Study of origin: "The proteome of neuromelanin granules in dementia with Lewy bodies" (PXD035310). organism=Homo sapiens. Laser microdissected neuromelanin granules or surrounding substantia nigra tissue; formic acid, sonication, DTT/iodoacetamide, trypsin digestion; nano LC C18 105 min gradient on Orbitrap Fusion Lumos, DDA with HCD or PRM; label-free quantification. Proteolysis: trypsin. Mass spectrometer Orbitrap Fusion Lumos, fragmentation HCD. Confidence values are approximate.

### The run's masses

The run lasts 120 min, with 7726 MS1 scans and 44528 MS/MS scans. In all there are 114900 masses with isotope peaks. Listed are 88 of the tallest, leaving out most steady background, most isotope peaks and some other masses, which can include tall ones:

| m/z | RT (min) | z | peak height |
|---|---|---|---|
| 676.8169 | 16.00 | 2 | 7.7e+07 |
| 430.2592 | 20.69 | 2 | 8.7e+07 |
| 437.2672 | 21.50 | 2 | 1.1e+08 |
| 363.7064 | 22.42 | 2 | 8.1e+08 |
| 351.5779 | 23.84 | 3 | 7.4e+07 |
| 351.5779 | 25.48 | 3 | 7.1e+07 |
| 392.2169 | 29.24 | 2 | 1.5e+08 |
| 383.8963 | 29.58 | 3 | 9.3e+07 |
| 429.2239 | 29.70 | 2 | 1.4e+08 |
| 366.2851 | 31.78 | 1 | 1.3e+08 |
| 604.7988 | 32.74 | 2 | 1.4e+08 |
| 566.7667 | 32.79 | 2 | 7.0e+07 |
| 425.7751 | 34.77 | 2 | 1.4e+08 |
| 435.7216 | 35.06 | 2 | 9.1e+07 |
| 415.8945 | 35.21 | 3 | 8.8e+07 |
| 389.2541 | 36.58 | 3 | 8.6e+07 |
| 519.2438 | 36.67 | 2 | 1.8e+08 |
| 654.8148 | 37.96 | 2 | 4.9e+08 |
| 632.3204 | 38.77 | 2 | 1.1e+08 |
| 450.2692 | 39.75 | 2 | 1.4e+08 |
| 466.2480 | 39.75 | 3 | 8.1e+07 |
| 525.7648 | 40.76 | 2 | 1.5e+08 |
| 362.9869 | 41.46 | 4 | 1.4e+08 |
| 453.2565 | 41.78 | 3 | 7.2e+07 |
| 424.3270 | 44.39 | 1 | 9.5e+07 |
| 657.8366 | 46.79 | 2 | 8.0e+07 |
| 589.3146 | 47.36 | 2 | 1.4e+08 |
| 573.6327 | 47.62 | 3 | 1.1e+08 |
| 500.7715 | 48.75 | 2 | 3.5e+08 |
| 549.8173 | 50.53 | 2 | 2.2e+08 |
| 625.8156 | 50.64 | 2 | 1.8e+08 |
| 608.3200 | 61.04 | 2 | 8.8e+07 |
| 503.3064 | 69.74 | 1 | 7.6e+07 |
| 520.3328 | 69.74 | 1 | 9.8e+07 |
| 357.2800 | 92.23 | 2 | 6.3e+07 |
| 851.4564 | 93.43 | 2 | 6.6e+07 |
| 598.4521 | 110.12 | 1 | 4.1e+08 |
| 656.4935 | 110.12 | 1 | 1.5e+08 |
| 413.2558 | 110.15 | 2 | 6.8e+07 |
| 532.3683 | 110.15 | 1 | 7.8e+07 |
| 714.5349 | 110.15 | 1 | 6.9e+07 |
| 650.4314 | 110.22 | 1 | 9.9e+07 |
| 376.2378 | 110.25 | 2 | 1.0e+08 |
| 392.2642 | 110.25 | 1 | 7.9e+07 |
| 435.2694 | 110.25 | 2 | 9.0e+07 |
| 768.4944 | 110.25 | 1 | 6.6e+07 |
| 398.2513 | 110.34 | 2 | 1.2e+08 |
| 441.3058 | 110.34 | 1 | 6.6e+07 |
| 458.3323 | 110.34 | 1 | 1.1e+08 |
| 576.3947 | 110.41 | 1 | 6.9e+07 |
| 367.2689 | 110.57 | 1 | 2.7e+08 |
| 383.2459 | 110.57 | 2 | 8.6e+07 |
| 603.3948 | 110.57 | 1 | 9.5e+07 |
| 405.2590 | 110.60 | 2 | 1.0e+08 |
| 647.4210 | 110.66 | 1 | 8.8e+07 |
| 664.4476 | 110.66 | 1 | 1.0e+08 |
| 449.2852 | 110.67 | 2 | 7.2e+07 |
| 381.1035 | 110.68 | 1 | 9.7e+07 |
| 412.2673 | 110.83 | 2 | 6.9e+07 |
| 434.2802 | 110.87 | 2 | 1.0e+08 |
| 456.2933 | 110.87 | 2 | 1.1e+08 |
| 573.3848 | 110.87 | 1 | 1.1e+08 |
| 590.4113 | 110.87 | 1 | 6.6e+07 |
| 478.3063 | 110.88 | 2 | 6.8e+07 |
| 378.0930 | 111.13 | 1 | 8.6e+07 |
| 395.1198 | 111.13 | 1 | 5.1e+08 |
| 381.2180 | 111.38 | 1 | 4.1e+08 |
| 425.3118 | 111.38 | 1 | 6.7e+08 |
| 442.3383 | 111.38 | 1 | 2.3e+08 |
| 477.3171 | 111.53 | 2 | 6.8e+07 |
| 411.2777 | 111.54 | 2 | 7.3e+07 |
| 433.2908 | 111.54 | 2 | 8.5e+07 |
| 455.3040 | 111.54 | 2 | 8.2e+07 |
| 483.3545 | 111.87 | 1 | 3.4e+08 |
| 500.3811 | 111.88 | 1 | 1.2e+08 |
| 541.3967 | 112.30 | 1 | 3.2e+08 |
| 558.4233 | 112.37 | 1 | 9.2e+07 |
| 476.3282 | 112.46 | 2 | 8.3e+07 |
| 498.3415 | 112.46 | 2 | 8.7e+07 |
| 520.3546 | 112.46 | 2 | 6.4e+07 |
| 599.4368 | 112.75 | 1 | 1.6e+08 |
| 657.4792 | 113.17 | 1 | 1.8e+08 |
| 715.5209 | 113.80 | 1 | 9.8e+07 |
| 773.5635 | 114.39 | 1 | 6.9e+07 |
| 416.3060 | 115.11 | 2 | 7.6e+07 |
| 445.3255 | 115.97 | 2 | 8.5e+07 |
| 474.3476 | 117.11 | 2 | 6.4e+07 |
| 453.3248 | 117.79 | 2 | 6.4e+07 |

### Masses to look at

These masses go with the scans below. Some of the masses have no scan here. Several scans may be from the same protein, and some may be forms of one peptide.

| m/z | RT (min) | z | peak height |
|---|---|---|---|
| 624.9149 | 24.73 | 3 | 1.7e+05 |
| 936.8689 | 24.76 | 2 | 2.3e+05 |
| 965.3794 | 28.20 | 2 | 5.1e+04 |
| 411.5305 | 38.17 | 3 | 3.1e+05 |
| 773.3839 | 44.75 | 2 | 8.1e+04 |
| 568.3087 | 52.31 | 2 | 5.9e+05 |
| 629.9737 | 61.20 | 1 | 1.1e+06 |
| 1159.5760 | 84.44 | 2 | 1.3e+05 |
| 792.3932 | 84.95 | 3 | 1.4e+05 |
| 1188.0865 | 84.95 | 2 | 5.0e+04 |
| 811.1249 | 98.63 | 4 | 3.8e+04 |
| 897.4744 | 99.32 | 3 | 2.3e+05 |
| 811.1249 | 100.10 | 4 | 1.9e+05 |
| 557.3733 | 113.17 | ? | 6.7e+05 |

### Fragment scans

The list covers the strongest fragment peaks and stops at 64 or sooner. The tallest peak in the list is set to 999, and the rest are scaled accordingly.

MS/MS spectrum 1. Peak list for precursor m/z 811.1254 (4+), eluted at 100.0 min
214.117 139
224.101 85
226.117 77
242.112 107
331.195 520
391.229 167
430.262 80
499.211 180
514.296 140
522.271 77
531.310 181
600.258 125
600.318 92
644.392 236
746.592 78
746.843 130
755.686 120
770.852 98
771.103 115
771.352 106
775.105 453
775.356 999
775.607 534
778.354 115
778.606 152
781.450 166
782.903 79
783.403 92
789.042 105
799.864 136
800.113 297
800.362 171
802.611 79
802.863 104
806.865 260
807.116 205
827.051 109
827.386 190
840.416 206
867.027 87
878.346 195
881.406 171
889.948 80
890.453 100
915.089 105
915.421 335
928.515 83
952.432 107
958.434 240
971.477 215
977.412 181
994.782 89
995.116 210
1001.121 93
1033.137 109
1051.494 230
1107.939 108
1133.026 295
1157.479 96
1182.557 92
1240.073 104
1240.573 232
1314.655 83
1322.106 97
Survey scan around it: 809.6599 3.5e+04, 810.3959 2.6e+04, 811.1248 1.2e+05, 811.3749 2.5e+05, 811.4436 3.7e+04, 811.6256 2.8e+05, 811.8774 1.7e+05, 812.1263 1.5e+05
Fragment ions: 331.195 -> y3 | 430.262 -> y4 | 531.310 -> y5 | 644.392 -> y6 | 781.450 -> y7 | 391.229 -> y7^2 | 928.515 -> y8 | 514.296 -> y9^2 | 600.318 -> y11^2 | 1314.655 -> y12 | 782.903 -> y14^2 | 522.271 -> y14^3 | 840.416 -> y15^2 | 889.948 -> y16^2 | 971.477 -> y17^2 | 1051.494 -> y18^2 | 1133.026 -> y19^2 | 755.686 -> y19^3 | 1182.557 -> y20^2 | 1240.073 -> y21^2 | 827.051 -> y21^3 | 881.406 -> y22^3 | 915.089 -> y23^3 | 1033.137 -> y26^3 | 775.105 -> y26^4 | 242.112 -> b2 | 499.211 -> b4 | 600.258 -> b5 | 878.346 -> b7 | 977.412 -> b8 | 1107.939 -> b18^2 | 1157.479 -> b19^2 | 224.101 -> b2-H2O | 214.117 -> a2 | 806.865 -> parent-NH3^4 | 226.117 -> int(PQ) | 775.356 -> y26^4 M+1 | 775.607 -> y26^4 M+2 | 783.403 -> y14^2 M+1 | 807.116 -> parent-NH3^4 M+1 | 827.386 -> y21^3 M+1 | 890.453 -> y16^2 M+1 | 915.421 -> y23^3 M+1 | 1240.573 -> y21^2 M+1
Suggested sequence: (+57.02)-SPQETYDVYC(+57.02)YVDHLDGDVFHLTVPSK, probability 0.90
Source protein: Versican core protein (VCAN, P13611)

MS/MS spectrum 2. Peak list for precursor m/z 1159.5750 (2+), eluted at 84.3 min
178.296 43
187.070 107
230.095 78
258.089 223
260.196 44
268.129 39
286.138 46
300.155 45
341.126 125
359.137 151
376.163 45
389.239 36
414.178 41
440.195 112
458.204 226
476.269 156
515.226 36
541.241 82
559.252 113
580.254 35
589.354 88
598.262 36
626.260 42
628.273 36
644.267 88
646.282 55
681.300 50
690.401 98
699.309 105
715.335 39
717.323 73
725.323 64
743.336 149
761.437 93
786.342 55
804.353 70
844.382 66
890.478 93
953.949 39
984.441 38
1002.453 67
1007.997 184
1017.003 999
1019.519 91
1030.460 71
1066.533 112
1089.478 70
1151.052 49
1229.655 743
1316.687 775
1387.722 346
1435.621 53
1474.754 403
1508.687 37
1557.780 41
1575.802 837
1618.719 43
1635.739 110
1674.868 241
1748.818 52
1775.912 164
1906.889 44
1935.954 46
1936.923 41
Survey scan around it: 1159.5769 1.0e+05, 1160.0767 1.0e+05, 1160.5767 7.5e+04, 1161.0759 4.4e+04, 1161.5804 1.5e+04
Fragment ions: 260.196 -> y2 | 389.239 -> y3 | 476.269 -> y4 | 589.354 -> y5 | 690.401 -> y6 | 761.437 -> y7 | 890.478 -> y8 | 1019.519 -> y9 | 1229.655 -> y11 | 1316.687 -> y12 | 1387.722 -> y13 | 1474.754 -> y14 | 1575.802 -> y15 | 1674.868 -> y16 | 1775.912 -> y17 | 1935.954 -> y18 | 1017.003 -> y19^2 | 1066.533 -> y20^2 | 187.070 -> b2 | 286.138 -> b3 | 644.267 -> b6 | 743.336 -> b7 | 844.382 -> b8 | 1002.453 -> b10 | 1089.478 -> b11 | 1557.780 -> y15-H2O | 1007.997 -> y19-H2O^2 | 268.129 -> b3-H2O | 626.260 -> b6-H2O | 725.323 -> b7-H2O | 984.441 -> b10-H2O | 715.335 -> a7 | 1151.052 -> parent-NH3^2 | 230.095 -> int(PC(+57.02)-CO) | 258.089 -> int(PC(+57.02)) | 341.126 -> int(PC(+57.02)T-H2O) | 359.137 -> int(PC(+57.02)T) | 458.204 -> int(VPC(+57.02)T) | 559.252 -> int(PC(+57.02)TVT) | 646.282 -> int(PC(+57.02)TVTS)
Suggested sequence: GEVPC(+57.02)TVTSASPLEEATLSELK, probability 0.99
Source protein: ATP synthase peripheral stalk subunit OSCP, mitochondrial (ATP5PO, P48047)

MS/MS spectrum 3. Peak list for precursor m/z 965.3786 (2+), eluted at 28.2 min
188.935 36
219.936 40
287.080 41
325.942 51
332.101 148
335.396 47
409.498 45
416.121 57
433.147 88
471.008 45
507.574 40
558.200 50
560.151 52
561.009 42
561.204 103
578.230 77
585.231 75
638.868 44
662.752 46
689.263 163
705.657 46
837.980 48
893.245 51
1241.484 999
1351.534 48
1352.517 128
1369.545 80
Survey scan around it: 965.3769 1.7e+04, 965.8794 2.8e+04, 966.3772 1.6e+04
Fragment ions: 585.231 -> y4 | 1241.484 -> y10 | 1369.545 -> y11 | 332.101 -> b2 | 433.147 -> b3 | 561.204 -> b4 | 689.263 -> b5 | 1351.534 -> y11-H2O | 1352.517 -> y11-NH3 | 416.121 -> b3-NH3
Suggested sequence: (+57.02)-C(+57.02)NTQQPGC(+57.02)ENVC(+57.02)YDK, probability 0.40
Source protein: Gap junction alpha-1 protein (GJA1, P17302), if the peptide is right

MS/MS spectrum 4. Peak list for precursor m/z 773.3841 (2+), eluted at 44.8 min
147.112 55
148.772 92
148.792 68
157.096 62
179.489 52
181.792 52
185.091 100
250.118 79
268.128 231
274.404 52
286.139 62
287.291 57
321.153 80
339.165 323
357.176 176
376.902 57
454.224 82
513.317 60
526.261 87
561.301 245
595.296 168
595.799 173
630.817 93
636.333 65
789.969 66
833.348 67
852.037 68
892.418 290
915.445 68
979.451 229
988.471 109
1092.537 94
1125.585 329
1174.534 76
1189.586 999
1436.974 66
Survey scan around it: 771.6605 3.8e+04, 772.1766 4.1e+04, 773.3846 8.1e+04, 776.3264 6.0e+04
Fragment ions: 147.112 -> y1 | 561.301 -> y5 | 892.418 -> y8 | 979.451 -> y9 | 1092.537 -> y10 | 1189.586 -> y11 | 595.296 -> y11^2 | 630.817 -> y12^2 | 185.091 -> b2 | 286.139 -> b3 | 357.176 -> b4 | 454.224 -> b5 | 1125.585 -> y11-CH4SO | 268.128 -> b3-H2O | 339.165 -> b4-H2O | 636.333 -> b7-H2O | 157.096 -> a2 | 595.799 -> y11^2 M+1
Suggested sequence: SPTAPLSPM(+15.99)SPPGYK, probability 0.85 or SPTAPLSP(+15.99)MSPPGYK, probability 0.10
The fragments leave the site open.
Source protein: Gap junction alpha-1 protein (GJA1, P17302)

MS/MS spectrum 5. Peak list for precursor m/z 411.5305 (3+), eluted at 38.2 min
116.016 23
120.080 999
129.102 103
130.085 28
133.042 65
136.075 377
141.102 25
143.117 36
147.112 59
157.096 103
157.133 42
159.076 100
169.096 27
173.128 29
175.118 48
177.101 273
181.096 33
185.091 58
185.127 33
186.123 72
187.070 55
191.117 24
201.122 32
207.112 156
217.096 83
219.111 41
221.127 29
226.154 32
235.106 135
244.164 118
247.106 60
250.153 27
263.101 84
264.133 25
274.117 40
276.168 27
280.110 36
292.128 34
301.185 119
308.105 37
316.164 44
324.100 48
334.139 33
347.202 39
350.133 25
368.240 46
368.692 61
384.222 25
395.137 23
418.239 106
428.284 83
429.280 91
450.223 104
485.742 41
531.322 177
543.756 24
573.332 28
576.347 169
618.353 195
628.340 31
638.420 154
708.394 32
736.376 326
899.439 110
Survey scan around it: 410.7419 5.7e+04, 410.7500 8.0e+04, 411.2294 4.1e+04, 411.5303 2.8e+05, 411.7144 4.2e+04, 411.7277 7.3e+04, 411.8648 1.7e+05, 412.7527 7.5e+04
Fragment ions: 147.112 -> y1 | 244.164 -> y2 | 429.280 -> y3 | 576.347 -> y4 | 736.376 -> y5 | 368.692 -> y5^2 | 899.439 -> y6 | 450.223 -> y6^2 | 485.742 -> y7^2 | 263.101 -> b2 | 334.139 -> b3 | 129.102 -> y1-H2O | 130.085 -> y1-NH3 | 226.154 -> y2-H2O | 235.106 -> a2 | 159.076 -> int(DA-CO) | 187.070 -> int(DA) | 280.110 -> int(C(+57.02)F-CO) | 308.105 -> int(C(+57.02)F) | 324.100 -> int(YC(+57.02)) | 350.133 -> int(DAY) | 395.137 -> int(AYC(+57.02)) | 120.080 -> F immonium | 133.042 -> C(cam) immonium | 136.075 -> Y immonium
Suggested sequence: FDAYC(+57.02)FK(+57.02)PK, probability 0.75
Source protein: Versican core protein (VCAN, P13611), if the peptide is right

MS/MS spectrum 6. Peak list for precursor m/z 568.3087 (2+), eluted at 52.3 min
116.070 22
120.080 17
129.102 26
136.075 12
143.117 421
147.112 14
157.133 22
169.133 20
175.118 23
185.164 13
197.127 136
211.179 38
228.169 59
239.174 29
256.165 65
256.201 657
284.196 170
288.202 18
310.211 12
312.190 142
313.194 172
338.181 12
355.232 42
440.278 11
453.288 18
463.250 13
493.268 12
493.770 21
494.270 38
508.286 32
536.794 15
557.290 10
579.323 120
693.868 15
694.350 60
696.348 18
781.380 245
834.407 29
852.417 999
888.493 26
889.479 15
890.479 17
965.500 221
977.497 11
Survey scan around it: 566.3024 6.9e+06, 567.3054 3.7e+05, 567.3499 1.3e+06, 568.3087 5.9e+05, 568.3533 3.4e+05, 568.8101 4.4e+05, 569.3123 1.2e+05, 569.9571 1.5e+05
Fragment ions: 175.118 -> y1 | 338.181 -> y2 | 508.286 -> y4 | 579.323 -> y5 | 694.350 -> y6 | 781.380 -> y7 | 852.417 -> y8 | 965.500 -> y9 | 284.196 -> b2 | 355.232 -> b3 | 557.290 -> b5 | 834.407 -> y8-H2O | 143.117 -> a1 | 256.201 -> a2 | 136.075 -> Y immonium
Suggested sequence: (+57.02)-LLASDAGLYR, probability 0.85
Source protein: Versican core protein (VCAN, P13611)

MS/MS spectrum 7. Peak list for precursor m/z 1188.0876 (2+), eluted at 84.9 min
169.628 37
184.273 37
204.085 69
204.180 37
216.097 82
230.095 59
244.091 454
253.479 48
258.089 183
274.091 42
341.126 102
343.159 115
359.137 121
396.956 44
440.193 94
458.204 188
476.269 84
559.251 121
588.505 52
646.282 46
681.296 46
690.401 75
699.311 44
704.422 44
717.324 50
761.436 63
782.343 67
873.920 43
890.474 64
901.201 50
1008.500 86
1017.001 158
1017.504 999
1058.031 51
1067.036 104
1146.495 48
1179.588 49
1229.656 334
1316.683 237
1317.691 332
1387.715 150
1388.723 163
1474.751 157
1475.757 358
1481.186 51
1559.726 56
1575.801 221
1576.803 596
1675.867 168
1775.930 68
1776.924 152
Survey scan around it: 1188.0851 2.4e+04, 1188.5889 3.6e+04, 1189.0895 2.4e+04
Against scan 2, the neutral mass is about 57.03 Da heavier. The peaks in common include scan 2's y8, y11, y12, y13, y14, y15, y17 and y19^2. Moved by the same mass: that scan's b2 to 244.091, b3 to 343.159, b11 to 1146.495.
Fragment ions: 476.269 -> y4 | 690.401 -> y6 | 761.436 -> y7 | 890.474 -> y8 | 1229.656 -> y11 | 1316.683 -> y12 | 1387.715 -> y13 | 1474.751 -> y14 | 1575.801 -> y15 | 1775.930 -> y17 | 1017.001 -> y19^2 | 244.091 -> b2 | 343.159 -> b3 | 1146.495 -> b11 | 1058.031 -> y20-NH3^2 | 782.343 -> b7-H2O | 216.097 -> a2 | 341.126 -> int(PC(+57.02)T-H2O) | 359.137 -> int(PC(+57.02)T) | 458.204 -> int(VPC(+57.02)T) | 559.251 -> int(PC(+57.02)TVT) | 646.282 -> int(PC(+57.02)TVTS) | 1317.691 -> y12 M+1 | 1388.723 -> y13 M+1
Suggested sequence: (+57.02)-GEVPC(+57.02)TVTSASPLEEATLSELK, probability 0.55 or GE(+57.02)VPC(+57.02)TVTSASPLEEATLSELK, probability 0.15
The fragments leave the site open.
Source protein: ATP synthase peripheral stalk subunit OSCP, mitochondrial (ATP5PO, P48047), if the peptide is right

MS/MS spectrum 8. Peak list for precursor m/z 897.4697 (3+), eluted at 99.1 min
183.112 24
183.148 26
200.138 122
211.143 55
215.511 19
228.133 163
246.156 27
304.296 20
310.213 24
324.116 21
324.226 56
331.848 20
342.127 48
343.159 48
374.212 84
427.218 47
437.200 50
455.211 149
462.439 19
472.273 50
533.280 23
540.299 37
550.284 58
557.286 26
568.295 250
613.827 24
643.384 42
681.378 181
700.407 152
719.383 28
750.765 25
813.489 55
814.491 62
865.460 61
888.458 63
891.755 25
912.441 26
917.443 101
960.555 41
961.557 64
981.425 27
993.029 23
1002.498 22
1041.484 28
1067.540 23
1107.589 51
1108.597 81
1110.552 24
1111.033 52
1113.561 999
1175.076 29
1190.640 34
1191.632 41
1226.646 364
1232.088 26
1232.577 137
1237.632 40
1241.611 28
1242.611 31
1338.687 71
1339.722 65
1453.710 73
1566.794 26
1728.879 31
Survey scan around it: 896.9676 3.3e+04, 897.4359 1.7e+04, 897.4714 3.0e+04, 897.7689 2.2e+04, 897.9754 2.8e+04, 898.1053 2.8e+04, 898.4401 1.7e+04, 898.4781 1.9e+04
Fragment ions: no ion series assigned
Suggested sequence: no reliable match

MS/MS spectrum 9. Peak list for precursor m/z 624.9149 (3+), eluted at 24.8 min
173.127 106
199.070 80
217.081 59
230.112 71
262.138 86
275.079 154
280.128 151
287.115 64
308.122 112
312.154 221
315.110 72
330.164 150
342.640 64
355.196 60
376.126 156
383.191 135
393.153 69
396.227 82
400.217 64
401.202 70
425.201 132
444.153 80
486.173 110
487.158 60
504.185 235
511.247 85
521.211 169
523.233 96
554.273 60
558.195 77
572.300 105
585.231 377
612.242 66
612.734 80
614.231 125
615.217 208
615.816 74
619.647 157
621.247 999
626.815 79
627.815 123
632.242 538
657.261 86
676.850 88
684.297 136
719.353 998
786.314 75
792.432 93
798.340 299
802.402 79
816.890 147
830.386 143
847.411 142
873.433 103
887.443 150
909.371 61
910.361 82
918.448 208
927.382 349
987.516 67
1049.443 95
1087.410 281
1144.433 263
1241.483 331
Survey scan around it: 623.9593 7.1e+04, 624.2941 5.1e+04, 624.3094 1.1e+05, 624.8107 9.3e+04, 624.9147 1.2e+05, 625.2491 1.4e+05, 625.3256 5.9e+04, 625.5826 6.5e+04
Fragment ions: 262.138 -> y2 | 425.201 -> y3 | 585.231 -> y4 | 684.297 -> y5 | 798.340 -> y6 | 927.382 -> y7 | 1087.410 -> y8 | 1144.433 -> y9 | 1241.483 -> y10 | 621.247 -> y10^2 | 275.079 -> b2 | 376.126 -> b3 | 504.185 -> b4 | 632.242 -> b5 | 786.314 -> b7 | 909.371 -> y7-H2O | 910.361 -> y7-NH3 | 612.242 -> y10-H2O^2 | 612.734 -> y10-NH3^2 | 486.173 -> b4-H2O | 487.158 -> b4-NH3 | 614.231 -> b5-H2O | 615.217 -> b5-NH3 | 230.112 -> int(TQ) | 315.110 -> int(PGC(+57.02)) | 444.153 -> int(PGC(+57.02)E) | 558.195 -> int(PGC(+57.02)EN) | 657.261 -> int(PGC(+57.02)ENV)
Suggested sequence: C(+57.02)NTQQPGC(+57.02)ENVC(+57.02)YDK, probability 0.99
Source protein: Gap junction alpha-1 protein (GJA1, P17302)
Another precursor seems to contribute: ESLAQPVSDSSK, 2+, precursor 624.31. Ions: 217.081 -> b2 | 330.164 -> b3 | 401.202 -> b4 | 523.233 -> y5 | 719.353 -> y7 | 847.411 -> y8 | 918.448 -> y9

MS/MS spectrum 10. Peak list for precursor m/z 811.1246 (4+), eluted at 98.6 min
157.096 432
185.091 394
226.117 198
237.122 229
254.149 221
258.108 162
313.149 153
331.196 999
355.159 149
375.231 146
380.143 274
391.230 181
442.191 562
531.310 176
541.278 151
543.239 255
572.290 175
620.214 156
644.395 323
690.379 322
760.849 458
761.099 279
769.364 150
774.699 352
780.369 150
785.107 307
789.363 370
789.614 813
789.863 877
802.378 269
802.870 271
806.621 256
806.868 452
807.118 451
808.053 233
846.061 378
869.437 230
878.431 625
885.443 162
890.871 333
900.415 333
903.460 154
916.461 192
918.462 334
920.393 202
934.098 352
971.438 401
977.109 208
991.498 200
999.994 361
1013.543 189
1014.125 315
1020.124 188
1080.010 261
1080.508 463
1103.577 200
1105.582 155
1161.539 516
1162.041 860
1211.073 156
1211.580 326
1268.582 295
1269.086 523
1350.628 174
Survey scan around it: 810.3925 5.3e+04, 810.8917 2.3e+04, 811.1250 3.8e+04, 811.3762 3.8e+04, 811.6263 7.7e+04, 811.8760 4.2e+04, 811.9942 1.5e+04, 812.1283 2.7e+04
Fragment ions: 331.196 -> y3 | 531.310 -> y5 | 644.395 -> y6 | 391.230 -> y7^2 | 541.278 -> y14^3 | 918.462 -> y16^2 | 999.994 -> y17^2 | 1080.010 -> y18^2 | 1161.539 -> y19^2 | 774.699 -> y19^3 | 1211.073 -> y20^2 | 1268.582 -> y21^2 | 846.061 -> y21^3 | 900.415 -> y22^3 | 934.098 -> y23^3 | 977.109 -> y24^3 | 789.363 -> y26^4 | 185.091 -> b2 | 313.149 -> b3 | 442.191 -> b4 | 543.239 -> b5 | 920.393 -> b8 | 157.096 -> a2 | 806.621 -> parent-H2O^4 | 806.868 -> parent-NH3^4 | 226.117 -> int(PQ) | 258.108 -> int(QE) | 355.159 -> int(PQE) | 380.143 -> int(TYD) | 789.614 -> y26^4 M+1 | 789.863 -> y26^4 M+2 | 807.118 -> parent-NH3^4 M+1 | 1080.508 -> y18^2 M+1 | 1162.041 -> y19^2 M+1 | 1211.580 -> y20^2 M+1 | 1269.086 -> y21^2 M+1
Suggested sequence: SPQETYDVYC(+57.02)YVDH(+57.02)LDGDVFHLTVPSK, probability 0.35 or SPQETYDVYC(+57.02)YVDHLDGD(+57.02)VFHLTVPSK, probability 0.10 or SPQETYDVYC(+57.02)YVDHLD(+57.02)GDVFHLTVPSK, probability 0.10 or SPQETYDVYC(+57.02)YVD(+57.02)HLDGDVFHLTVPSK, probability 0.10
The fragments leave the site open.
Source protein: Versican core protein (VCAN, P13611), if the peptide is right

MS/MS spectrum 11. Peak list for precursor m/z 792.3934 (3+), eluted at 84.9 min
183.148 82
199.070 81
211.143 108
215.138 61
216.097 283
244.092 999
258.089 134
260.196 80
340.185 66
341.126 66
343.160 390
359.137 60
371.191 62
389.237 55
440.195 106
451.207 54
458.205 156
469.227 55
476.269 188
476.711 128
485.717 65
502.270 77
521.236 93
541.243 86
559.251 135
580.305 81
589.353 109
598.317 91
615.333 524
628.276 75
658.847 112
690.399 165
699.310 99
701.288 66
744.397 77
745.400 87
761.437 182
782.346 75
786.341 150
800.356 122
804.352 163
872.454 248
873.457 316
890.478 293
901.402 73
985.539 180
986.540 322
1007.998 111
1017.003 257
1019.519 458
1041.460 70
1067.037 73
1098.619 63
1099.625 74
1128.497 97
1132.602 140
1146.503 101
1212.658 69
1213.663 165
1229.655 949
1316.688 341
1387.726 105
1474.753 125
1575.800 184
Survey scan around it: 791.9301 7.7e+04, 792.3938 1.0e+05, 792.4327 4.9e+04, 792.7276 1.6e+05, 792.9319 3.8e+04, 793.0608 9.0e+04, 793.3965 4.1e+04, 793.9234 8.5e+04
Compared with scan 2, this peptide measures about 57.02 Da heavier. The peaks in common include scan 2's y8, y9, y11, y12, y13, y14, y15 and y19^2. Shifted by that mass: scan 2's b2 to 244.092, b3 to 343.160, b6 to 701.288, b7 to 800.356, b8 to 901.402.
Fragment ions: 260.196 -> y2 | 389.237 -> y3 | 476.269 -> y4 | 589.353 -> y5 | 690.399 -> y6 | 761.437 -> y7 | 890.478 -> y8 | 1019.519 -> y9 | 1132.602 -> y10 | 1229.655 -> y11 | 615.333 -> y11^2 | 1316.688 -> y12 | 658.847 -> y12^2 | 1387.726 -> y13 | 1474.753 -> y14 | 1575.800 -> y15 | 1017.003 -> y19^2 | 244.092 -> b2 | 343.160 -> b3 | 701.288 -> b6 | 800.356 -> b7 | 901.402 -> b8 | 1146.503 -> b11 | 873.457 -> y8-NH3 | 1007.998 -> y19-H2O^2 | 782.346 -> b7-H2O | 1041.460 -> b10-H2O | 1128.497 -> b11-H2O | 216.097 -> a2 | 183.148 -> int(PL-CO) | 211.143 -> int(PL) | 215.138 -> int(TL) | 258.089 -> int(PC(+57.02)) | 340.185 -> int(PLE) | 341.126 -> int(PC(+57.02)T-H2O) | 359.137 -> int(PC(+57.02)T) | 458.205 -> int(VPC(+57.02)T) | 469.227 -> int(PLEE) | 559.251 -> int(PC(+57.02)TVT)
Suggested sequence: (+57.02)-GEVPC(+57.02)TVTSASPLEEATLSELK, probability 0.65 or GE(+57.02)VPC(+57.02)TVTSASPLEEATLSELK, probability 0.05
The fragments leave the site open.
Source protein: ATP synthase peripheral stalk subunit OSCP, mitochondrial (ATP5PO, P48047), if the peptide is right

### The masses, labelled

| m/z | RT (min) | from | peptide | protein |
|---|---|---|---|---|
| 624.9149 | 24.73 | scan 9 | C(+57.02)NTQQPGC(+57.02)ENVC(+57.02)YDK | GJA1 |
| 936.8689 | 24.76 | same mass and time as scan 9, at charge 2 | C(+57.02)NTQQPGC(+57.02)ENVC(+57.02)YDK | GJA1 |
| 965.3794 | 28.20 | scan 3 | (+57.02)-C(+57.02)NTQQPGC(+57.02)ENVC(+57.02)YDK (only a guess) | GJA1, if the peptide is right |
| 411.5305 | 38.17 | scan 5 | FDAYC(+57.02)FK(+57.02)PK (uncertain) | VCAN, if the peptide is right |
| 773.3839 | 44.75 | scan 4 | SPTAPLSPM(+15.99)SPPGYK (site uncertain) | GJA1 |
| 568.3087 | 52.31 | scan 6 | (+57.02)-LLASDAGLYR | VCAN |
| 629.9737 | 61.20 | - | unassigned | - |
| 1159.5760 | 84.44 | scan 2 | GEVPC(+57.02)TVTSASPLEEATLSELK | ATP5PO |
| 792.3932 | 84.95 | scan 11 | (+57.02)-GEVPC(+57.02)TVTSASPLEEATLSELK (uncertain) | ATP5PO, if the peptide is right |
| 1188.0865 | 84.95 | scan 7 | (+57.02)-GEVPC(+57.02)TVTSASPLEEATLSELK (uncertain) | ATP5PO, if the peptide is right |
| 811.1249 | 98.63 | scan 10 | SPQETYDVYC(+57.02)YVDH(+57.02)LDGDVFHLTVPSK (only a guess) | VCAN, if the peptide is right |
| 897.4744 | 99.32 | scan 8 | unassigned | - |
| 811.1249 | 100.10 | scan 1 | (+57.02)-SPQETYDVYC(+57.02)YVDHLDGDVFHLTVPSK | VCAN |
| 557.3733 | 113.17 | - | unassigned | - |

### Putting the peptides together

- Scans 1 and 6: 2 peptides of Versican core protein (VCAN, P13611). These scans cover residues 120-129 and 234-260 of its 3396 residues. Scans 5 and 10 may belong here too.
- Scans 4 and 9: 2 peptides of Gap junction alpha-1 protein (GJA1, P17302). These scans cover residues 54-68 and 273-287 of its 382 residues. Scan 3 may belong here too.